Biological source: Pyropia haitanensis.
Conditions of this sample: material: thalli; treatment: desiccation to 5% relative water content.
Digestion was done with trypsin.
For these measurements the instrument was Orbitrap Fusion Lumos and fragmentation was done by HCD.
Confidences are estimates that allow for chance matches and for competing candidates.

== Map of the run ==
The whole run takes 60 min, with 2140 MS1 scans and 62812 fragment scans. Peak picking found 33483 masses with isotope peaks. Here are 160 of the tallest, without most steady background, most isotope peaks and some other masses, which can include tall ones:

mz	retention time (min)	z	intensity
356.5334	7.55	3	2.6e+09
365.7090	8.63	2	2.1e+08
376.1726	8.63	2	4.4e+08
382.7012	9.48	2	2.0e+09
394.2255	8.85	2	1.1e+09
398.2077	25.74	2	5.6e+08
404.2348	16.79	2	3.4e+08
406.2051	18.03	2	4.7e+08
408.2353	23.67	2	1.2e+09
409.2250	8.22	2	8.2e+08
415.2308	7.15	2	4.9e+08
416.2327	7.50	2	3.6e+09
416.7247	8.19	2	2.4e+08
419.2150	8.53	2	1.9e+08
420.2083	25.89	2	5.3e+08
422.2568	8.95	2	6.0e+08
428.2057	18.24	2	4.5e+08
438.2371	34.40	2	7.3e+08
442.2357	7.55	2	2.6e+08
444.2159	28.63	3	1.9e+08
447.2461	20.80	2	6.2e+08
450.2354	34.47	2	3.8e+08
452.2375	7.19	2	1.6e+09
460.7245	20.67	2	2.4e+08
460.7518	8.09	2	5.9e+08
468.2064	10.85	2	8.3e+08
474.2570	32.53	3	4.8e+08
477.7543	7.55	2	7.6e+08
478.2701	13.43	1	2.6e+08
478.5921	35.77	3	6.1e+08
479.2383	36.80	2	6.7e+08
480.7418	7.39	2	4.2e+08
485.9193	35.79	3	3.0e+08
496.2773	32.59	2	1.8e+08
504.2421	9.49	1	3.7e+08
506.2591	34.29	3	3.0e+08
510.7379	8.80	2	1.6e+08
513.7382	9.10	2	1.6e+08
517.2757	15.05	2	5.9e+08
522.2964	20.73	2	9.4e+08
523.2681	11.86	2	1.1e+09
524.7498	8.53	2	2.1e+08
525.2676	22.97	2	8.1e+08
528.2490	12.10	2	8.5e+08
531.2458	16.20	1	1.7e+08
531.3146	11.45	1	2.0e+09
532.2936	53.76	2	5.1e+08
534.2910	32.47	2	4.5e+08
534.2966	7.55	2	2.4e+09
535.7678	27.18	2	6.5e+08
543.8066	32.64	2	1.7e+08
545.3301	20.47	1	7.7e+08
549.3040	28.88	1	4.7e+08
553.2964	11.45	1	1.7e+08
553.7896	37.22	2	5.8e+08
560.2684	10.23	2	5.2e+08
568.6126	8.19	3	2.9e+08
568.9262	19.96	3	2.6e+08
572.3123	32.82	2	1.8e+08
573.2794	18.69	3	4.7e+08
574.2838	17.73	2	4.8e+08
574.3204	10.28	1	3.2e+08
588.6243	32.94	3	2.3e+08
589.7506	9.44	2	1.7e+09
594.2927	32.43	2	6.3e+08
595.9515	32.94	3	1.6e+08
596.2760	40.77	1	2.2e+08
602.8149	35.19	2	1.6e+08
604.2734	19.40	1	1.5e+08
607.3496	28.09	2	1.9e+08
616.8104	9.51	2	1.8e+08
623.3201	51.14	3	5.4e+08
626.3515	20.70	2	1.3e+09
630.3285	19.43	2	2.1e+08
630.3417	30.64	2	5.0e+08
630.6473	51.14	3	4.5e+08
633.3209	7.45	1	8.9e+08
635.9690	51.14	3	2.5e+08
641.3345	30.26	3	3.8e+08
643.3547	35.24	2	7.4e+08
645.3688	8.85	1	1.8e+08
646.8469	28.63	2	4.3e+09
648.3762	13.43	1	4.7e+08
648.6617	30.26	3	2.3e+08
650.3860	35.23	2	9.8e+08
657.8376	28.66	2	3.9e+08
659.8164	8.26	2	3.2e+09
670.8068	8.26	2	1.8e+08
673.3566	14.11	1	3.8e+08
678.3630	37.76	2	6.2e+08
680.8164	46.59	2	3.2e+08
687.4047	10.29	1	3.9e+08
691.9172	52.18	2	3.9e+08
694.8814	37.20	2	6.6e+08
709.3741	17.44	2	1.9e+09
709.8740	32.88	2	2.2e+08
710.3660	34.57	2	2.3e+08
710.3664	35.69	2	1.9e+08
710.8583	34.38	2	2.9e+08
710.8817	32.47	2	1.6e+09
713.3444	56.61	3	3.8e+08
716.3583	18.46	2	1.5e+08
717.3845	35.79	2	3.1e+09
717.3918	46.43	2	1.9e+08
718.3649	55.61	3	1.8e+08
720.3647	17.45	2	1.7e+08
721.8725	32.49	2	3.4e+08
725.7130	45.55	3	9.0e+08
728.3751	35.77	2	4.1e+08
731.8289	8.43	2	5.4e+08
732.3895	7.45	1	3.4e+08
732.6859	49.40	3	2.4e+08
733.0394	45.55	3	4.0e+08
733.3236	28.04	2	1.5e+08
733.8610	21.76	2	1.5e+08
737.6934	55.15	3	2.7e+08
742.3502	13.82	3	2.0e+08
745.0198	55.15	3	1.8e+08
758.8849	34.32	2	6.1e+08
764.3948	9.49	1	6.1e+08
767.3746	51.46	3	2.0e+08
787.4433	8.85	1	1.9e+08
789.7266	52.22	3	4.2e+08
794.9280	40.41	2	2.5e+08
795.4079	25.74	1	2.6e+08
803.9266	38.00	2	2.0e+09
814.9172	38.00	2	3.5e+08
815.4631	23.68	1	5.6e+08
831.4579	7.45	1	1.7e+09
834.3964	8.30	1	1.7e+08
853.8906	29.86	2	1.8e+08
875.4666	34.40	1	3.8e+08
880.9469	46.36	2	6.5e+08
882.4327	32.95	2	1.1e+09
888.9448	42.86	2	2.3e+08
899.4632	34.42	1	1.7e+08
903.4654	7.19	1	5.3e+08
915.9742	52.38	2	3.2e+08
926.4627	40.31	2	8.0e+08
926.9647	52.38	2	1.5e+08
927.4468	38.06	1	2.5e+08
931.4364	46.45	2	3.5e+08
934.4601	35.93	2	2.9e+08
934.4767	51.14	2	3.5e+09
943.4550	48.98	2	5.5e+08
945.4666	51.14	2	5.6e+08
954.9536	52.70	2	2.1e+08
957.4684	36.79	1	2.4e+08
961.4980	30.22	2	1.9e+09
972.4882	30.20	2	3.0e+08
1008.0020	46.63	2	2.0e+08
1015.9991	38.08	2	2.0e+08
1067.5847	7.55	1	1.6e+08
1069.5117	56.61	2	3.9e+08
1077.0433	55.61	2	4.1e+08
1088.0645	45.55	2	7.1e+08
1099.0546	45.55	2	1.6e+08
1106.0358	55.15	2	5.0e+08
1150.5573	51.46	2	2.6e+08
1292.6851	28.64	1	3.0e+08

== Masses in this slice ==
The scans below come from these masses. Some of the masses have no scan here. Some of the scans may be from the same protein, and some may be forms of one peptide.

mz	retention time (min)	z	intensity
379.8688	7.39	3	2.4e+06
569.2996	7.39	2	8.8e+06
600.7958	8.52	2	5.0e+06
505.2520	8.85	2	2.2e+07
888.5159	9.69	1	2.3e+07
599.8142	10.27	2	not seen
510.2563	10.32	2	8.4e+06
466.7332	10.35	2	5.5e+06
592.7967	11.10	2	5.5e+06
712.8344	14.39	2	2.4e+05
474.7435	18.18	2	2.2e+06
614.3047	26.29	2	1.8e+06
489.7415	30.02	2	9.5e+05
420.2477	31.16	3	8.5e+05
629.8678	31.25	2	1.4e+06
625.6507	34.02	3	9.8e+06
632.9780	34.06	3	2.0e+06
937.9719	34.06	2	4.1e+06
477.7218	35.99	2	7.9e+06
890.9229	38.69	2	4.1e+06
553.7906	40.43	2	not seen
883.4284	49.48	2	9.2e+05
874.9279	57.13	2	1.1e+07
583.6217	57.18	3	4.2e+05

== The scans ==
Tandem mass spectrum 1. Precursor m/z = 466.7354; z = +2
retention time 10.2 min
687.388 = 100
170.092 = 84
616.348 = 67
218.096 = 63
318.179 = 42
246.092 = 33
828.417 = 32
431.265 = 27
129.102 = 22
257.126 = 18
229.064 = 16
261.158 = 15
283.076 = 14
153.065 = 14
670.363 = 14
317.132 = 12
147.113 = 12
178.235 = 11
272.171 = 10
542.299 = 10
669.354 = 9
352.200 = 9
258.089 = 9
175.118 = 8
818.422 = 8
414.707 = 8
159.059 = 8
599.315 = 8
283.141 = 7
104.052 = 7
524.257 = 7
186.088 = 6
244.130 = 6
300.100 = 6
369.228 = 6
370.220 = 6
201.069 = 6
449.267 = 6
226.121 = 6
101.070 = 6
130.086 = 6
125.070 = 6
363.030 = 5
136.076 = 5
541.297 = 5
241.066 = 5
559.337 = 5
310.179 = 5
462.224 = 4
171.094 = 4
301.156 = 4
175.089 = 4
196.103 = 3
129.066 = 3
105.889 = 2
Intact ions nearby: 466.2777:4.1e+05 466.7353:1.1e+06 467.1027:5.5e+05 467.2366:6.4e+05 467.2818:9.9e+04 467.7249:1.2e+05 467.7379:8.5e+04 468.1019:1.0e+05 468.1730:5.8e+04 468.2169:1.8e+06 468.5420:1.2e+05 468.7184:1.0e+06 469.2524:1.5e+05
Interpreted peaks: y1 at 147.113, y2 at 261.158, y3 at 318.179, y4 at 431.265, y6 at 616.348, y7 at 687.388, y8 at 818.422, b2 at 246.092, b3 at 317.132, y1-18 at 129.102, y1-17 at 130.086, y2-17 at 244.130, y3-17 at 301.156, y5-17 at 542.299, y6-17 at 599.315, y7-17 at 670.363, b2-17 at 229.064, b3-17 at 300.100, a2 at 218.096, AG internal at 129.066, GQ internal at 186.088, AGQ internal at 257.126, imm Q at 101.070, imm M at 104.052
Shortlist:
1. NMAGQLGNK (99%)
From: Large ribosomal subunit protein uL3c (rpl3, M9PRT1, Pyropia haitanensis)

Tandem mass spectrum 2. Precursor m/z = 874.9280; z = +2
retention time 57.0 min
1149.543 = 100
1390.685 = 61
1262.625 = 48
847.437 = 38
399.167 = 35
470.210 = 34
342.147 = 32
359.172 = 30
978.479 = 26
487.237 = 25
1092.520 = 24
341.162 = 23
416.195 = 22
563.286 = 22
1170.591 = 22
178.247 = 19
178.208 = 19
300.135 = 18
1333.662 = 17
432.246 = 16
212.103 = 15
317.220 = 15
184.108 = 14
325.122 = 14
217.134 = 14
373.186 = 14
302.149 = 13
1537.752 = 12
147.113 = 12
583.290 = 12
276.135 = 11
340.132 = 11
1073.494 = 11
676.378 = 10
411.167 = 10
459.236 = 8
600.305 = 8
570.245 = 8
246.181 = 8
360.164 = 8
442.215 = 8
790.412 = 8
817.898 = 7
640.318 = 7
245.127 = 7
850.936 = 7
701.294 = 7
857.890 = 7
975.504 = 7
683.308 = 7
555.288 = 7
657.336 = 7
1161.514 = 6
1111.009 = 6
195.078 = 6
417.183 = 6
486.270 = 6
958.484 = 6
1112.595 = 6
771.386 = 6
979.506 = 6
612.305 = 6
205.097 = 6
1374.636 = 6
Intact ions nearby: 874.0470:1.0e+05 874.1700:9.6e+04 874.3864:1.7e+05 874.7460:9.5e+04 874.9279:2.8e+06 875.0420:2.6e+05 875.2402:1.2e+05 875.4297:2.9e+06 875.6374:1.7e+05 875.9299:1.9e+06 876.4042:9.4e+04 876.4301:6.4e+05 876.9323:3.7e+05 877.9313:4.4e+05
Interpreted peaks: y1 at 147.113, y2 at 246.181, y3 at 317.220, y4 at 432.246, y5 at 563.286, y6 at 676.378, y7 at 790.412, y8 at 847.437, y9 at 978.479, y10 at 1092.520, y11 at 1149.543, y12 at 1262.625, y13 at 1333.662, y14 at 1390.685, y15 at 1537.752, y16(2+) at 817.898, b2 at 212.103, b3 at 359.172, b4 at 416.195, b5 at 487.237, b7 at 657.336, b8 at 771.386, b11 at 1073.494, b2-17 at 195.078, b3-18 at 341.162, b3-17 at 342.147, b4-17 at 399.167, b5-17 at 470.210, b6-17 at 583.290, b7-17 at 640.318, a2 at 184.108, a5 at 459.236, FG internal at 205.097, PF-28 internal at 217.134, PF internal at 245.127, FGA internal at 276.135, PFG internal at 302.149, PFGA internal at 373.186, MDAV internal at 417.183, PFGAL internal at 486.270
Shortlist:
1. NPFGALGNMGNIMDAVK (99%)
From: Uncharacterized protein (I4F81_001209, A0ACC3BL05, Pyropia yezoensis)

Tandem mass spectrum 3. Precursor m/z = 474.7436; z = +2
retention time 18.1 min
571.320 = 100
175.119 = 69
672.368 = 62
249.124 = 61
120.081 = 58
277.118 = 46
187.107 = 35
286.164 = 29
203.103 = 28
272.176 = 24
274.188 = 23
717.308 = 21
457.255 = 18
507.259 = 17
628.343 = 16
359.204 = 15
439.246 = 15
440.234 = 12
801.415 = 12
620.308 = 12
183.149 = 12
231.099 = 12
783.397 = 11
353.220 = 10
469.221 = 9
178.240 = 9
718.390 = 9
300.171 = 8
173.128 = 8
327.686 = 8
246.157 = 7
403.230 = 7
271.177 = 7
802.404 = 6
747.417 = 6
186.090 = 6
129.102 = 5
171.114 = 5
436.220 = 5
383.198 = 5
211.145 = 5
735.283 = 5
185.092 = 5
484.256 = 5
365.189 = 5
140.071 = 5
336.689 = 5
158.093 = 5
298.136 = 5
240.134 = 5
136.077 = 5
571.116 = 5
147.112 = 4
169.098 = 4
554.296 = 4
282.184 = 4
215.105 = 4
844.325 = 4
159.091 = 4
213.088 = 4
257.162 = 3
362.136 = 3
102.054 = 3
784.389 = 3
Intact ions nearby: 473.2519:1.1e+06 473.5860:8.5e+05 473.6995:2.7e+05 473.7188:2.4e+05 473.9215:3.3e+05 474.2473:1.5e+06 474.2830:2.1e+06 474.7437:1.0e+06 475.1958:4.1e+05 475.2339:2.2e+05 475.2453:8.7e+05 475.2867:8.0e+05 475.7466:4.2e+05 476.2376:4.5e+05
Interpreted peaks: y1 at 175.119, y2 at 274.188, y3 at 403.230, y5 at 571.320, y5(2+) at 286.164, y6 at 672.368, y6(2+) at 336.689, y7 at 801.415, b2 at 277.118, y1-17 at 158.093, y2-17 at 257.162, y5-17 at 554.296, y6-18(2+) at 327.686, y7-18 at 783.397, y7-17 at 784.389, a2 at 249.124, PA internal at 169.098, ET-28 internal at 203.103, ET-18 internal at 213.088, ET internal at 231.099, imm E at 102.054, imm F at 120.081
Shortlist:
1. FETPAEVR (99%)
From: Uncharacterized protein (I4F81_010875, A0ACC3CF38, Pyropia yezoensis)

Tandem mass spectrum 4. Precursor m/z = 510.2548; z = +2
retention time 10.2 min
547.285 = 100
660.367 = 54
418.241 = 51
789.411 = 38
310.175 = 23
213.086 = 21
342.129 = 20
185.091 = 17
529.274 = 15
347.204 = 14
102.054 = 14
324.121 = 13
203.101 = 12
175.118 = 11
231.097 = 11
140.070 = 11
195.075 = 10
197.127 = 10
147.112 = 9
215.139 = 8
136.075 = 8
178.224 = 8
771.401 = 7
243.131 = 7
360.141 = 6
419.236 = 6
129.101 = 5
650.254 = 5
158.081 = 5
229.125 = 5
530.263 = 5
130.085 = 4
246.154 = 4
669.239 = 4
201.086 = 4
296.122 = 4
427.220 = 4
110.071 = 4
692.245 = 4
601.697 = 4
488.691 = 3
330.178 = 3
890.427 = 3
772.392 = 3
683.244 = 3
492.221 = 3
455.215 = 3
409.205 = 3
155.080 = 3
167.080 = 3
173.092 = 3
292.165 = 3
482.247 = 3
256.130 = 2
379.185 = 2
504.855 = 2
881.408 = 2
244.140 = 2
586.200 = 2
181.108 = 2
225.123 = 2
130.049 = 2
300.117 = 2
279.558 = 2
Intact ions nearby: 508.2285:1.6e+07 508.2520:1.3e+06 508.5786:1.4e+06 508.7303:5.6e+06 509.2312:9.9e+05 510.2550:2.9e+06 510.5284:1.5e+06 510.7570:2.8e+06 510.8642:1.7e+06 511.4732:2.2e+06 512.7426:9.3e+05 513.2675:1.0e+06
Interpreted peaks: y1 at 175.118, y2 at 246.154, y3 at 347.204, y4 at 418.241, y5 at 547.285, y6 at 660.367, y7 at 789.411, b2 at 231.097, b3 at 360.141, y3-17 at 330.178, y5-18 at 529.274, y5-17 at 530.263, y7-18 at 771.401, b2-18 at 213.086, b3-18 at 342.129, b4-18 at 455.215, a1 at 102.054, a2 at 203.101, AT-18 internal at 155.080, AT internal at 173.092, EA internal at 201.086
Shortlist:
1. ETEIEATAR (99%)
From: Uncharacterized protein (I4F81_001209, A0ACC3BL05, Pyropia yezoensis)

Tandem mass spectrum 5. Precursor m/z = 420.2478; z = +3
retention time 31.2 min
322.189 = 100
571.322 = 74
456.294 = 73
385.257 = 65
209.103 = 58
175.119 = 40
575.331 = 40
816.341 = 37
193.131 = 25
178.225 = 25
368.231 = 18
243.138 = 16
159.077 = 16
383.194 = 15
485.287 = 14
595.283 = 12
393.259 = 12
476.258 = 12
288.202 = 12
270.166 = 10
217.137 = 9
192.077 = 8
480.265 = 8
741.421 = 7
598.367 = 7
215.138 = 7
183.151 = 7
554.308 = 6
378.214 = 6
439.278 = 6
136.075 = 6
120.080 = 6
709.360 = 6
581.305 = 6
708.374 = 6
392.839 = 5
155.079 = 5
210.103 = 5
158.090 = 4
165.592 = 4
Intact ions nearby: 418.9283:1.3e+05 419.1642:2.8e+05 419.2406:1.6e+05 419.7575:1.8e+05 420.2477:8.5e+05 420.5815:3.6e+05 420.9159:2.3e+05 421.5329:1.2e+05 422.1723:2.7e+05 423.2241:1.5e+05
Interpreted peaks: y1 at 175.119, y2 at 288.202, y3 at 385.257, y3(2+) at 193.131, y4 at 456.294, y5 at 571.322, y7 at 741.421, b2 at 209.103, b3 at 322.189, b6 at 575.331, y1-17 at 158.090, y3-17 at 368.231, PGLD internal at 383.194
Shortlist:
1. AHIVPGLDAPLR (99%)
From: Uncharacterized protein (I4F81_010875, A0ACC3CF38, Pyropia yezoensis)

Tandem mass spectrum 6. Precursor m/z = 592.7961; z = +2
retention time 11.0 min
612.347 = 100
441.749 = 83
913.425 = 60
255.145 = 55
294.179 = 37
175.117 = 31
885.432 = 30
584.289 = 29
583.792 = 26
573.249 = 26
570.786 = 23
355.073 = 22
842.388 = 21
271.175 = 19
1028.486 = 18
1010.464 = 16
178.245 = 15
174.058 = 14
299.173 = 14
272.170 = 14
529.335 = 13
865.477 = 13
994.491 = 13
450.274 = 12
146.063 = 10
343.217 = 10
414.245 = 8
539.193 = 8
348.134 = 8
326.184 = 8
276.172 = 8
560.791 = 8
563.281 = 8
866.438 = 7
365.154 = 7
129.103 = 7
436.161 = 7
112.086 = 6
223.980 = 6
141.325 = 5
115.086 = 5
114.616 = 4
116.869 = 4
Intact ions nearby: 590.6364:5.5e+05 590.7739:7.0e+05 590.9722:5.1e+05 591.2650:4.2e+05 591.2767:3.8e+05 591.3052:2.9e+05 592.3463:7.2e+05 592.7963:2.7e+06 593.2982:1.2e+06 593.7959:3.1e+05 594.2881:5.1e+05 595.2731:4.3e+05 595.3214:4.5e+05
Interpreted peaks: y1 at 175.117, y2 at 272.170, y4 at 414.245, y6 at 612.347, y8(2+) at 441.749, b1 at 174.058, b4 at 573.249, b7 at 842.388, b8 at 913.425, b9 at 1010.464, y2-17 at 255.145, y3-17 at 326.184, y8-17 at 865.477, y9-17 at 994.491, a1 at 146.063, precursor-18(2+) at 583.792, precursor-17(2+) at 584.289, imm R-17 at 112.086
Shortlist:
1. [+42.0106]-MENRPTAAPR (99%)
From: Uncharacterized protein (I4F81_001742, A0ACC3BN16, Pyropia yezoensis)

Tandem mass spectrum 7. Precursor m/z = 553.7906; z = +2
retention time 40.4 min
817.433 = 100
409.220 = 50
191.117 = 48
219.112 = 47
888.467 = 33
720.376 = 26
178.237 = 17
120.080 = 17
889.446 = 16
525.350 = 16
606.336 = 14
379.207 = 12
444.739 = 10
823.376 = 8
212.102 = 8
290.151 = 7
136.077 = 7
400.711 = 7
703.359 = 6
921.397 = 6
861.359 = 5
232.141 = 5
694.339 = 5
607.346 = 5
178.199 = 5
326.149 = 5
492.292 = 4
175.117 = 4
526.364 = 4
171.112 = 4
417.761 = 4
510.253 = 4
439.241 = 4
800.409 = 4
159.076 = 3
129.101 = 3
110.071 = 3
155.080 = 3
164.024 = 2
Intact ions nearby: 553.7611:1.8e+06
Interpreted peaks: y1 at 175.117, y2 at 232.141, y3 at 379.207, y4 at 492.292, y5 at 606.336, y6 at 720.376, y7 at 817.433, y7(2+) at 409.220, y8 at 888.467, y8(2+) at 444.739, b2 at 219.112, b3 at 290.151, y6-17 at 703.359, y7-17 at 800.409, y7-17(2+) at 400.711, a2 at 191.117, PN internal at 212.102, imm F at 120.080
Shortlist:
1. AFAPNNLFGR (99%)
From: Uncharacterized protein (I4F81_000600, A0ACC3BJ73, Pyropia yezoensis)

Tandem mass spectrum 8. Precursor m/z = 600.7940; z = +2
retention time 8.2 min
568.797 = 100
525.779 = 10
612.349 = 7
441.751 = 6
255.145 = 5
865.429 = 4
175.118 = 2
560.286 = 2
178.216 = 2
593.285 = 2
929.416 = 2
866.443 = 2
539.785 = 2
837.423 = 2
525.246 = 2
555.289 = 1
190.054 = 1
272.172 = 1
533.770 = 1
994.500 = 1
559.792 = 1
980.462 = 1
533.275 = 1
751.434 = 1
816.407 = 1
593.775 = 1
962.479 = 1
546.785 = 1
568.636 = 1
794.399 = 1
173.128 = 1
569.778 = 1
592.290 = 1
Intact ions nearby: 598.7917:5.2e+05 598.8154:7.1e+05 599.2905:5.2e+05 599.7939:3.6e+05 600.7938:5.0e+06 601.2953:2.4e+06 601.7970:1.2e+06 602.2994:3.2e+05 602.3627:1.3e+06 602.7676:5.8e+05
Compared with scan 6, this peptide measures about 16.00 Da heavier. Shared peaks include that scan's y1, y2, y6 and y8(2+). Shifted by that mass: scan 6's b1 to 190.054, b8 to 929.416.
Interpreted peaks: y1 at 175.118, y2 at 272.172, y6 at 612.349, y8(2+) at 441.751, b1 at 190.054, b8 at 929.416, y2-17 at 255.145, y9-17 at 994.500, b4-64 at 525.246, precursor-64(2+) at 568.797
Shortlist:
1. [+42.0106]-M[+15.9949]ENRPTAAPR (99%)
From: Uncharacterized protein (I4F81_001742, A0ACC3BN16, Pyropia yezoensis)

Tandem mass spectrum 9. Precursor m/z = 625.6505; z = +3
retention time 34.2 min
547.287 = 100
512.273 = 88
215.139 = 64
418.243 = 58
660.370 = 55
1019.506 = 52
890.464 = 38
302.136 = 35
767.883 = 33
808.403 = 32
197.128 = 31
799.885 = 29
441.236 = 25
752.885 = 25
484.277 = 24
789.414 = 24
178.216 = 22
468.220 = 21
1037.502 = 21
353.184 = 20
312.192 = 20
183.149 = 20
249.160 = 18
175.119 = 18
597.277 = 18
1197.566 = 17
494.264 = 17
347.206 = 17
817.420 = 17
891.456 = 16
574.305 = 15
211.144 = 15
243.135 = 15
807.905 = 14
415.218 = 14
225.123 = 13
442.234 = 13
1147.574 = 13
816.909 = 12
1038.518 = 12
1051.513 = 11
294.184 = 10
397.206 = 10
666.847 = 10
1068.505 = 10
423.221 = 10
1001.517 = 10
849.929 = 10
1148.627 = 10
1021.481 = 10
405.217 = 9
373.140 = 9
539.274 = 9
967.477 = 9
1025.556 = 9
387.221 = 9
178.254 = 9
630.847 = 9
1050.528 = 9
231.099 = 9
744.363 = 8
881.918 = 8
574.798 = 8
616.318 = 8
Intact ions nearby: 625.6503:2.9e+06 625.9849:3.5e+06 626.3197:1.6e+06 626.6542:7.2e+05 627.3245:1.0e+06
Compared with scan 4, this peptide measures about 855.43 Da heavier. Recurring here: scan 4's y1, y3, y4, y5, y6 and y7.
Interpreted peaks: y1 at 175.119, y3 at 347.206, y4 at 418.243, y5 at 547.287, y6 at 660.370, y7 at 789.414, y8 at 890.464, y9 at 1019.506, y10(2+) at 574.305, y11(2+) at 630.847, y13(2+) at 752.885, y14(2+) at 816.909, b2 at 243.135, y13-17(2+) at 744.363, y14-18(2+) at 807.905, y14-17(2+) at 808.403, b2-18 at 225.123, b3-18 at 353.184, b8-18 at 967.477, b10-18 at 1197.566, a2 at 215.139, ET internal at 231.099, EAT internal at 302.136, QDE internal at 373.140, IEAT internal at 415.218
Shortlist:
1. ELQDELKETEIEATAR (99%)
From: Uncharacterized protein (I4F81_001209, A0ACC3BL05, Pyropia yezoensis)

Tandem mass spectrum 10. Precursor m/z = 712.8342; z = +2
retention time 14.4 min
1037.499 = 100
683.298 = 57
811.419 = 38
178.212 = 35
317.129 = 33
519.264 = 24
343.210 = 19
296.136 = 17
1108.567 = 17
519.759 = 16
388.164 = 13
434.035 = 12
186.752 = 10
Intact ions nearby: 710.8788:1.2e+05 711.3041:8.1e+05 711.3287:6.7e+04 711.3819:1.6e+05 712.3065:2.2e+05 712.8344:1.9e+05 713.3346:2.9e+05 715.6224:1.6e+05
Interpreted peaks: y3 at 343.210, y9 at 811.419, y11 at 1037.499, y11(2+) at 519.264, b3 at 317.129, b4 at 388.164
Shortlist:
1. GMQAPEGPAGADAPR (90%)
From: Uncharacterized protein (I4F81_001115, A0ACC3BKN1, Pyropia yezoensis)

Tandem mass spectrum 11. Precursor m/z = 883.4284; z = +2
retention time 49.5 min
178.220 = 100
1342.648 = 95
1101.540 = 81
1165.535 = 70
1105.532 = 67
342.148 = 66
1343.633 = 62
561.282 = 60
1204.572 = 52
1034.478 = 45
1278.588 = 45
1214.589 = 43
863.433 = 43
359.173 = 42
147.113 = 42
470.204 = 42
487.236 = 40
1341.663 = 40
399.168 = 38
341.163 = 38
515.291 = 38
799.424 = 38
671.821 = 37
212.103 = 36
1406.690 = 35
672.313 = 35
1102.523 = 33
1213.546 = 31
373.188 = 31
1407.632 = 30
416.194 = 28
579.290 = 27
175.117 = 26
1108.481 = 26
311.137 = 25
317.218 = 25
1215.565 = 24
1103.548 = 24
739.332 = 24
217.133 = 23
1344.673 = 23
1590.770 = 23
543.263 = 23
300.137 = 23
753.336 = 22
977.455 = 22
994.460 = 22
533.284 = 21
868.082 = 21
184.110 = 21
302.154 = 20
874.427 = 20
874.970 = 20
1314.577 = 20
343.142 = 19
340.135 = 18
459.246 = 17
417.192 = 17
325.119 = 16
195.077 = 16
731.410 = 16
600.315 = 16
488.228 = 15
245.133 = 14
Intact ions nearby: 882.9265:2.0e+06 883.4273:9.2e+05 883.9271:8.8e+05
Interpreted peaks: y1 at 147.113, y3 at 317.218, y5 at 579.290, y8 at 863.433, y9 at 994.460, y11 at 1165.535, y14 at 1406.690, b2 at 212.103, b3 at 359.173, b4 at 416.194, b5 at 487.236, b6 at 600.315, y9-17 at 977.455, y11-64 at 1101.540, b2-17 at 195.077, b3-18 at 341.163, b3-17 at 342.148, b4-17 at 399.168, b5-17 at 470.204, a2 at 184.110, precursor-17(2+) at 874.427, PFGA internal at 373.188
Shortlist:
1. NPFGALGNMGNIM[+15.9949]DAVK as its M+1 isotope (99%)
From: Uncharacterized protein (I4F81_001209, A0ACC3BL05, Pyropia yezoensis)

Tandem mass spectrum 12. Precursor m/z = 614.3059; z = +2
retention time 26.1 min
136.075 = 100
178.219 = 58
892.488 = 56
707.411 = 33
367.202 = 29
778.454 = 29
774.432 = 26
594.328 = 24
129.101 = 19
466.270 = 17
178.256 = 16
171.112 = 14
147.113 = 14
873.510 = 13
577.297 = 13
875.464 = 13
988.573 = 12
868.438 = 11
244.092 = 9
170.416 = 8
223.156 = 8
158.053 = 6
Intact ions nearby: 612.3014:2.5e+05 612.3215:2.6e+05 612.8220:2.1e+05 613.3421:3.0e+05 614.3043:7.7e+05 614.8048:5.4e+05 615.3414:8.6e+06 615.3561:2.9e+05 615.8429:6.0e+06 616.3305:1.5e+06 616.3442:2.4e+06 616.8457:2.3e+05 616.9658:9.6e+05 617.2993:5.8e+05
Interpreted peaks: y1 at 147.113, y3 at 367.202, y4 at 466.270, y5 at 594.328, y6 at 707.411, y7 at 778.454, y8 at 892.488, y1-18 at 129.101, y5-17 at 577.297, y8-17 at 875.464, imm Y at 136.075
Shortlist:
1. DGYNAIQVGYK (99%)
From: Large ribosomal subunit protein uL3c (rpl3, M9PRT1, Pyropia haitanensis)

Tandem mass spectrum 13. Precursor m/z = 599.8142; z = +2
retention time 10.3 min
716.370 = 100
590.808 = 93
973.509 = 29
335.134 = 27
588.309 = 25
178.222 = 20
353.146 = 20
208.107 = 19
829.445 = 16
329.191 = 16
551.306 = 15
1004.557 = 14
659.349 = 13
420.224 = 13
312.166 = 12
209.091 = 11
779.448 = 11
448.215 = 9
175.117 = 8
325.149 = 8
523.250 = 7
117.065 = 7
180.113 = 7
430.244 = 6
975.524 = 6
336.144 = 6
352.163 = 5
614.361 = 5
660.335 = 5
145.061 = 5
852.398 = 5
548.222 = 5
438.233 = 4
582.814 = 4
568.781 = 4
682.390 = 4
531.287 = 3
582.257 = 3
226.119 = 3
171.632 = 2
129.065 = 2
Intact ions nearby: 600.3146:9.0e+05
Interpreted peaks: y1 at 175.117, y3 at 329.191, y4 at 430.244, y5 at 531.287, y6 at 588.309, y7 at 659.349, y8 at 716.370, y9 at 829.445, y11 at 973.509, b2 at 226.119, y3-17 at 312.166, b2-18 at 208.107, b2-17 at 209.091, b4-18 at 352.163, b4-17 at 353.146, b6-17 at 523.250, precursor-18(2+) at 590.808, GS-28 internal at 117.065, GA internal at 129.065, GS internal at 145.061
Shortlist:
1. QPGSIGAGTTPGR (99%)
From: Large ribosomal subunit protein uL3c (rpl3, M9PRT1, Pyropia haitanensis)

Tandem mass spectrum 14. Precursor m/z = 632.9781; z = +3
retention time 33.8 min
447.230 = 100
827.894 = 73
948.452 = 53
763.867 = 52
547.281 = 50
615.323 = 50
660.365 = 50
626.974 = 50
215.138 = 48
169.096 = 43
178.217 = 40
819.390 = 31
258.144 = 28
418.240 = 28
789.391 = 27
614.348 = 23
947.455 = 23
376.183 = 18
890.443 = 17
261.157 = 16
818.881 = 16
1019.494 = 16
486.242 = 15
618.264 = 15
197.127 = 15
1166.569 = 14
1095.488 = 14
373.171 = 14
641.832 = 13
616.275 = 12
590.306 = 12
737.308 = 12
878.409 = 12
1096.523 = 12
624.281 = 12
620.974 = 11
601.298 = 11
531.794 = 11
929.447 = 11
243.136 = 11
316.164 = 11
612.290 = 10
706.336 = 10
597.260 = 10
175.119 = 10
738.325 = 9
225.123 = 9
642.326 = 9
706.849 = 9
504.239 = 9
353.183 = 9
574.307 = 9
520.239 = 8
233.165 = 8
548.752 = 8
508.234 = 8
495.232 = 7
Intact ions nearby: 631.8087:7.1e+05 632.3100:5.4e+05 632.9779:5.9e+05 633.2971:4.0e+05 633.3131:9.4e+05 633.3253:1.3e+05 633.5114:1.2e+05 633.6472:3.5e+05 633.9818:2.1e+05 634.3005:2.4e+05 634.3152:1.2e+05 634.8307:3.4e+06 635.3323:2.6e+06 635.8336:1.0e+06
Compared with scan 9, the neutral mass is about 21.98 Da heavier. Recurring here: that scan's b2, y1, y4, y5, y6, y9 and y10(2+). Moved by the same mass, divided by the ion's charge: scan 9's y13(2+) to 763.867, y14(2+) to 827.894.
Interpreted peaks: y1 at 175.119, y4 at 418.240, y5 at 547.281, y6 at 660.365, y8 at 890.443, y9 at 1019.494, y10(2+) at 574.307, y13(2+) at 763.867, y14(2+) at 827.894, b2 at 243.136, b7 at 878.409, b8(2+) at 504.239, y14-18(2+) at 818.881, y14-17(2+) at 819.390, b2-18 at 225.123, b3-18 at 353.183, b8-18(2+) at 495.232, a2 at 215.138, precursor-18(3+) at 626.974, KE internal at 258.144, EATA internal at 373.171, D[+21.9819]ELK internal at 508.234
Shortlist:
1. ELQDELKETEIEATAR and a sodium ion in place of a proton (+21.982 Da), position not fixed by the fragments (90%)
From: Uncharacterized protein (I4F81_001209, A0ACC3BL05, Pyropia yezoensis)

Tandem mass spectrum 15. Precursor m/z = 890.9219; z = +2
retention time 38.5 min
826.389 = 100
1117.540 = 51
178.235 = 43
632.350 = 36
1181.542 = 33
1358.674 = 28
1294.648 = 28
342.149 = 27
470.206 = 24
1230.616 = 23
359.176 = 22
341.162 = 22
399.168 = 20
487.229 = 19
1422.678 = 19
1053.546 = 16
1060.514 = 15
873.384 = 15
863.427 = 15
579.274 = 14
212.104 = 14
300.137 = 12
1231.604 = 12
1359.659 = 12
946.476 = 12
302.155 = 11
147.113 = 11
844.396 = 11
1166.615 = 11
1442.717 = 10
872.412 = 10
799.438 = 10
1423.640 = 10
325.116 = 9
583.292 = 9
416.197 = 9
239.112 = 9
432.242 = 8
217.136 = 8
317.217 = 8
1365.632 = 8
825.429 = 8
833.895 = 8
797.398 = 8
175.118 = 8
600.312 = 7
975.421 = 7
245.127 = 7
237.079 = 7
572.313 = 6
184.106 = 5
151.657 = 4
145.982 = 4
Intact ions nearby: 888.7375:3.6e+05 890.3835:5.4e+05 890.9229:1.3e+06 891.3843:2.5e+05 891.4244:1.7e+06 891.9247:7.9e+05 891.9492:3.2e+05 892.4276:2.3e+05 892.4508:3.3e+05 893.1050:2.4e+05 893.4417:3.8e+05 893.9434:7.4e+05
Relative to scan 2, the neutral mass is about 31.99 Da heavier. Recurring here: that scan's b2, b3, b4, b5, y1, y3 and y4. Shifted by that mass, divided by the ion's charge: scan 2's y11 to 1181.542, y13 to 1365.632, y14 to 1422.678, y16(2+) to 833.895.
Interpreted peaks: y1 at 147.113, y3 at 317.217, y4 at 432.242, y5 at 579.274, y8 at 863.427, y11 at 1181.542, y13 at 1365.632, y14 at 1422.678, y16(2+) at 833.895, b2 at 212.104, b3 at 359.176, b4 at 416.197, b5 at 487.229, b6 at 600.312, b10 at 975.421, y10-64 at 1060.514, y12-64 at 1230.616, y14-64 at 1358.674, b3-18 at 341.162, b3-17 at 342.149, b4-17 at 399.168, b5-17 at 470.206, b6-17 at 583.292, a2 at 184.106
Shortlist:
1. NPFGALGNM[+15.9949]GNIM[+15.9949]DAVK (99%)
From: Uncharacterized protein (I4F81_001209, A0ACC3BL05, Pyropia yezoensis)

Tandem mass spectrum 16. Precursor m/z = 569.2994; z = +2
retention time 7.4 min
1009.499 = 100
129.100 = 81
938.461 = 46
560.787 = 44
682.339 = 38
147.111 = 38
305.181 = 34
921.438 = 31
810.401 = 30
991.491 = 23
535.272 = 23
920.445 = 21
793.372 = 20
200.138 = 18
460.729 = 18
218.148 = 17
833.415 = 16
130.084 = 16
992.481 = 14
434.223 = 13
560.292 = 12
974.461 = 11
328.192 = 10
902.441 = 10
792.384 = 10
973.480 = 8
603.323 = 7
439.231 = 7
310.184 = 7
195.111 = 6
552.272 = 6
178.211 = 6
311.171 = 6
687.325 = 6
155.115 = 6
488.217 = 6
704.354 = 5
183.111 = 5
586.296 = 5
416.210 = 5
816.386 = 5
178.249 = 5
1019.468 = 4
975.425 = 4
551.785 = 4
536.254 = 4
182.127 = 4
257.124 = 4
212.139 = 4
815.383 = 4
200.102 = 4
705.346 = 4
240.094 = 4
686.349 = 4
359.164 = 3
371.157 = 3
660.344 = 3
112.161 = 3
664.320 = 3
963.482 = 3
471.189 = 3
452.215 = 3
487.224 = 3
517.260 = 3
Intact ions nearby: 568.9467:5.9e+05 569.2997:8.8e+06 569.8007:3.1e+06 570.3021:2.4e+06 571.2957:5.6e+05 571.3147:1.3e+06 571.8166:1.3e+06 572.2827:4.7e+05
Interpreted peaks: y1 at 147.111, y2 at 218.148, y3 at 305.181, y4 at 434.223, y5 at 535.272, y6 at 682.339, y7 at 810.401, y8 at 938.461, y9 at 1009.499, b2 at 200.138, b3 at 328.192, b5 at 603.323, b7 at 833.415, b8 at 920.445, b8(2+) at 460.729, b9 at 991.491, y1-18 at 129.100, y1-17 at 130.084, y4-18 at 416.210, y5-18 at 517.260, y6-18 at 664.320, y7-18 at 792.384, y7-17 at 793.372, y8-17 at 921.438, y9-17 at 992.481, b2-18 at 182.127, b2-17 at 183.111, b3-18 at 310.184, b3-17 at 311.171, b4-17 at 439.231, b5-17 at 586.296, b6-18 at 686.349, b7-17 at 816.386, b8-18 at 902.441, b8-17(2+) at 452.215, b9-18 at 973.480, b9-17 at 974.461, a9 at 963.482, precursor-18(2+) at 560.292, precursor-17(2+) at 560.787, AQ internal at 200.102, QQ internal at 257.124
Shortlist:
1. KAQQFTESAK (99%)
From: Uncharacterized protein (I4F81_001209, A0ACC3BL05, Pyropia yezoensis)

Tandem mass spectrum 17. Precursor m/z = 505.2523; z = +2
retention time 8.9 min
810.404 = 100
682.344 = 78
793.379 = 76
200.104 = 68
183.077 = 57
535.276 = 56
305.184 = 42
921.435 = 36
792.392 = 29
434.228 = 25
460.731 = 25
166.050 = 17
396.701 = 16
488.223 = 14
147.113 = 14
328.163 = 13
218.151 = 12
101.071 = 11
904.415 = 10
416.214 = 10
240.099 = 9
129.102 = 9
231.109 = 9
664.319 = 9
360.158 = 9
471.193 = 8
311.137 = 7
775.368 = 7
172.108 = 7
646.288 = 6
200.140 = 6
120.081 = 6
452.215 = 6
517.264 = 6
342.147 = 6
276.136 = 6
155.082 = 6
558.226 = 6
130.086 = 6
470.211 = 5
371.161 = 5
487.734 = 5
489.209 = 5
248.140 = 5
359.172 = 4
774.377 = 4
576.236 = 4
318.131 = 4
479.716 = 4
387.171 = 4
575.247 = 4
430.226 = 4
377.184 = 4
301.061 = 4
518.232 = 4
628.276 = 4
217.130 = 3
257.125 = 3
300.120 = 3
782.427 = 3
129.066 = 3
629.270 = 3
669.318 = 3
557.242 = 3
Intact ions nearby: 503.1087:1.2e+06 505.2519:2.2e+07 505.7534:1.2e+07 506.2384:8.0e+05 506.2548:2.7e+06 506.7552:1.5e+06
Relative to scan 16, the neutral mass is about 128.09 Da lighter. Recurring here: that scan's y1, y2, y3, y4, y5, y6 and y7. Moved by the same mass: scan 16's b3 to 200.104 (b2 here).
Interpreted peaks: y1 at 147.113, y2 at 218.151, y3 at 305.184, y4 at 434.228, y5 at 535.276, y6 at 682.344, y7 at 810.404, b2 at 200.104, b3 at 328.163, y1-18 at 129.102, y1-17 at 130.086, y2-18 at 200.140, y4-18 at 416.214, y5-18 at 517.264, y7-18 at 792.392, y7-17 at 793.379, y7-18(2+) at 396.701, y8-17 at 921.435, y8-18(2+) at 460.731, b2-17 at 183.077, b3-17 at 311.137, a2 at 172.108, QF-28 internal at 248.140, QQ internal at 257.125, QF internal at 276.136, TES-18 internal at 300.120, TES internal at 318.131, QFT-18 internal at 359.172, QFT internal at 377.184, imm Q at 101.071, imm F at 120.081
Shortlist:
1. AQQFTESAK (99%)
From: Uncharacterized protein (I4F81_001209, A0ACC3BL05, Pyropia yezoensis)

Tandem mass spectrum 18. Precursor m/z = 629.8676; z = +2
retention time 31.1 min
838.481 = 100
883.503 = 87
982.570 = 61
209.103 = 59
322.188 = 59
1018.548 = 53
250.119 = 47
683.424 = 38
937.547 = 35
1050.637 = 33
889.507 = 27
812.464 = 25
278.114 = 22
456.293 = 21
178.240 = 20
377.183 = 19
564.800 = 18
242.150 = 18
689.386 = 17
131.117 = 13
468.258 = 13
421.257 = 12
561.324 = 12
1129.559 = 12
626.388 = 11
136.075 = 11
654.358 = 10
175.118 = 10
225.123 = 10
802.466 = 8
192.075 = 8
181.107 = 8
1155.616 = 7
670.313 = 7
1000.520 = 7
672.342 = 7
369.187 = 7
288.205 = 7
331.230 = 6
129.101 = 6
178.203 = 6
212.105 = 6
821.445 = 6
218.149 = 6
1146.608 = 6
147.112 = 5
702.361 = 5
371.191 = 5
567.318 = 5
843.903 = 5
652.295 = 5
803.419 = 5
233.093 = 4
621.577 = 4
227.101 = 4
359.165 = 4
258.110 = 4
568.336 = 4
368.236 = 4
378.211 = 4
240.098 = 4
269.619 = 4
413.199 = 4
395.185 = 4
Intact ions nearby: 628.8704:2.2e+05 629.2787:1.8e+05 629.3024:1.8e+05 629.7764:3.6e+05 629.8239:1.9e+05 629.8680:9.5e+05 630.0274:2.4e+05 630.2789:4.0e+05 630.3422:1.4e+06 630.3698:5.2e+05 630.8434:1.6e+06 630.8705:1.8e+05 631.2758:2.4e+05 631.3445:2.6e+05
The same neutral mass as scan 5, at another charge and at about the same time. The peaks in common include scan 5's b2, b3, y1, y2 and y4.
Interpreted peaks: y1 at 175.118, y2 at 288.205, y4 at 456.293, y8 at 838.481, y9 at 937.547, y10 at 1050.637, b2 at 209.103, b3 at 322.188, b4 at 421.257, y3-17 at 368.236, y8-17 at 821.445, a2 at 181.107
Shortlist:
1. AHIVPGLDAPLR (99%)
From: Uncharacterized protein (I4F81_010875, A0ACC3CF38, Pyropia yezoensis)
Likely interfering peptide: NYVAEGPQILR, charge 2, m/z 630.34; its peaks: b2 at 278.114, b3 at 377.183, y6 at 683.424, y7 at 812.464, y8 at 883.503, y9 at 982.570

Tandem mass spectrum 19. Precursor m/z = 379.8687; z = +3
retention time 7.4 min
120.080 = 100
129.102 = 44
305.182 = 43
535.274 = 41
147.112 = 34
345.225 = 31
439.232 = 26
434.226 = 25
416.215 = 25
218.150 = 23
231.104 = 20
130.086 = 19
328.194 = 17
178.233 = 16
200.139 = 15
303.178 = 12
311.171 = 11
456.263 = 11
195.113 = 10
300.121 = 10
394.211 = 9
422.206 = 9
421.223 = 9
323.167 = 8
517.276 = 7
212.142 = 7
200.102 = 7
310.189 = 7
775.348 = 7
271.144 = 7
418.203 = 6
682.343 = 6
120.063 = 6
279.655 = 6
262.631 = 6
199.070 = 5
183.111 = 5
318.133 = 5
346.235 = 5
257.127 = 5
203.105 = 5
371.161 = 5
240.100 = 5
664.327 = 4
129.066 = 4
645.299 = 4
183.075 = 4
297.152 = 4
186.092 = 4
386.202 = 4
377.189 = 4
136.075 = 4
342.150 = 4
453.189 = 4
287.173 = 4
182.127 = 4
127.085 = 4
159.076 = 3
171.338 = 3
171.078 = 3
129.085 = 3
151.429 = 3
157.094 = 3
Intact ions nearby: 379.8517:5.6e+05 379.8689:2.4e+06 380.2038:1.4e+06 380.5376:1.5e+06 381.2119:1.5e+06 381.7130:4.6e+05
The same neutral mass as scan 16, in a different charge state and at about the same time. Shared peaks include that scan's b2, b3, y1, y2, y3, y4, y5 and y6.
Interpreted peaks: y1 at 147.112, y2 at 218.150, y3 at 305.182, y4 at 434.226, y5 at 535.274, y6 at 682.343, b2 at 200.139, b3 at 328.194, b4 at 456.263, y1-18 at 129.102, y1-17 at 130.086, y3-18 at 287.173, y4-18 at 416.215, y6-18 at 664.327, b2-18 at 182.127, b2-17 at 183.111, b3-18 at 310.189, b3-17 at 311.171, b4-17 at 439.232, SA internal at 159.076, AQ internal at 200.102, QQ internal at 257.127, TES-18 internal at 300.121, TES internal at 318.133, imm F at 120.080
Shortlist:
1. KAQQFTESAK (99%)
From: Uncharacterized protein (I4F81_001209, A0ACC3BL05, Pyropia yezoensis)

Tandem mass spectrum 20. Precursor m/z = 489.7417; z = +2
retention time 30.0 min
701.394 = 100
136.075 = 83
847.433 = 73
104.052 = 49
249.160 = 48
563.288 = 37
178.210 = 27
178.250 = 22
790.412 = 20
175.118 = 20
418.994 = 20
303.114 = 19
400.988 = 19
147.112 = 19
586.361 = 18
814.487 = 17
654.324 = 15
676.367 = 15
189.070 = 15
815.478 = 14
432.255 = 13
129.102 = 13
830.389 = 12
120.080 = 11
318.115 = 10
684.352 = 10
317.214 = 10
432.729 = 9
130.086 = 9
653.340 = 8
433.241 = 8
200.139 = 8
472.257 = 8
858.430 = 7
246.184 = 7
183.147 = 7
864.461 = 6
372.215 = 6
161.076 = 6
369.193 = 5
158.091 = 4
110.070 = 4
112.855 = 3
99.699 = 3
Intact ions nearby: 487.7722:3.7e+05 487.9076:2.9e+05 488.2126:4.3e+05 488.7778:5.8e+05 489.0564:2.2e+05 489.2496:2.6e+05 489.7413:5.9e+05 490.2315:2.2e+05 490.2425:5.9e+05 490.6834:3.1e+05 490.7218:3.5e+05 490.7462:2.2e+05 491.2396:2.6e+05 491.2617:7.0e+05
Relative to scan 2, this peptide measures about 770.37 Da lighter. Shared peaks include that scan's y1, y2, y3, y5, y6, y7 and y8. Moved by the same mass: scan 2's b11 to 303.114 (b3 here).
Interpreted peaks: y1 at 147.112, y2 at 246.184, y3 at 317.214, y5 at 563.288, y6 at 676.367, y7 at 790.412, y8 at 847.433, b2 at 189.070, b3 at 303.114, y1-18 at 129.102, y1-17 at 130.086, a2 at 161.076, imm M at 104.052
Shortlist:
1. MGNIMDAVK (99%)
From: Uncharacterized protein (I4F81_001209, A0ACC3BL05, Pyropia yezoensis)

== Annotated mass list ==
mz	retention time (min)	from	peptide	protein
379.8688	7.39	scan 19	KAQQFTESAK	Uncharacterized protein (A0ACC3BL05)
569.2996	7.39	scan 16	KAQQFTESAK	Uncharacterized protein (A0ACC3BL05)
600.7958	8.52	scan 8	[+42.0106]-M[+15.9949]ENRPTAAPR	Uncharacterized protein (A0ACC3BN16)
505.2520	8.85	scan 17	AQQFTESAK	Uncharacterized protein (A0ACC3BL05)
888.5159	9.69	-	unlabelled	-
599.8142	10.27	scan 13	QPGSIGAGTTPGR	rpl3
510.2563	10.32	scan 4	ETEIEATAR	Uncharacterized protein (A0ACC3BL05)
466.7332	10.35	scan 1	NMAGQLGNK	rpl3
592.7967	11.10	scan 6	[+42.0106]-MENRPTAAPR	Uncharacterized protein (A0ACC3BN16)
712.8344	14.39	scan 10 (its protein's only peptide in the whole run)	GMQAPEGPAGADAPR	Uncharacterized protein (A0ACC3BKN1) (rests on one peptide)
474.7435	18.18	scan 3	FETPAEVR	Uncharacterized protein (A0ACC3CF38)
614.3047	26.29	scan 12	DGYNAIQVGYK	rpl3
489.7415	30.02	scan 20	MGNIMDAVK	Uncharacterized protein (A0ACC3BL05)
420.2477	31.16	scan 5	AHIVPGLDAPLR	Uncharacterized protein (A0ACC3CF38)
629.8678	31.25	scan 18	AHIVPGLDAPLR	Uncharacterized protein (A0ACC3CF38)
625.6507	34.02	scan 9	ELQDELKETEIEATAR	Uncharacterized protein (A0ACC3BL05)
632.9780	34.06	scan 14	ELQDELKETEIEATAR, carrying a sodium ion in place of a proton (+21.982 Da) at an undetermined site	Uncharacterized protein (A0ACC3BL05)
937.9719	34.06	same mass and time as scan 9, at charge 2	ELQDELKETEIEATAR	Uncharacterized protein (A0ACC3BL05)
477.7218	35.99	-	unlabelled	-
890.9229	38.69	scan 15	NPFGALGNM[+15.9949]GNIM[+15.9949]DAVK	Uncharacterized protein (A0ACC3BL05)
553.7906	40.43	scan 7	AFAPNNLFGR	Uncharacterized protein (A0ACC3BJ73)
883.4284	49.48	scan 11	NPFGALGNMGNIM[+15.9949]DAVK as its M+1 isotope	Uncharacterized protein (A0ACC3BL05)
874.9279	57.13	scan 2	NPFGALGNMGNIMDAVK	Uncharacterized protein (A0ACC3BL05)
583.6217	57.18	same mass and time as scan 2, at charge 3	NPFGALGNMGNIMDAVK	Uncharacterized protein (A0ACC3BL05)

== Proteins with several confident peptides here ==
- Scans 1, 12 and 13: 3 peptides of Large ribosomal subunit protein uL3c (rpl3, M9PRT1, Pyropia haitanensis). These scans cover residues 44-54, 142-154 and 160-168 of its 205 residues.
- Scans 2, 4, 9, 11, 14, 15, 16, 17, 19 and 20: 6 peptides of Uncharacterized protein (I4F81_001209, A0ACC3BL05, Pyropia yezoensis). These scans cover residues 54-96 of its 316 residues.
- Scans 3, 5 and 18: 2 peptides of Uncharacterized protein (I4F81_010875, A0ACC3CF38, Pyropia yezoensis). These scans cover residues 306-317 and 363-370 of its 459 residues.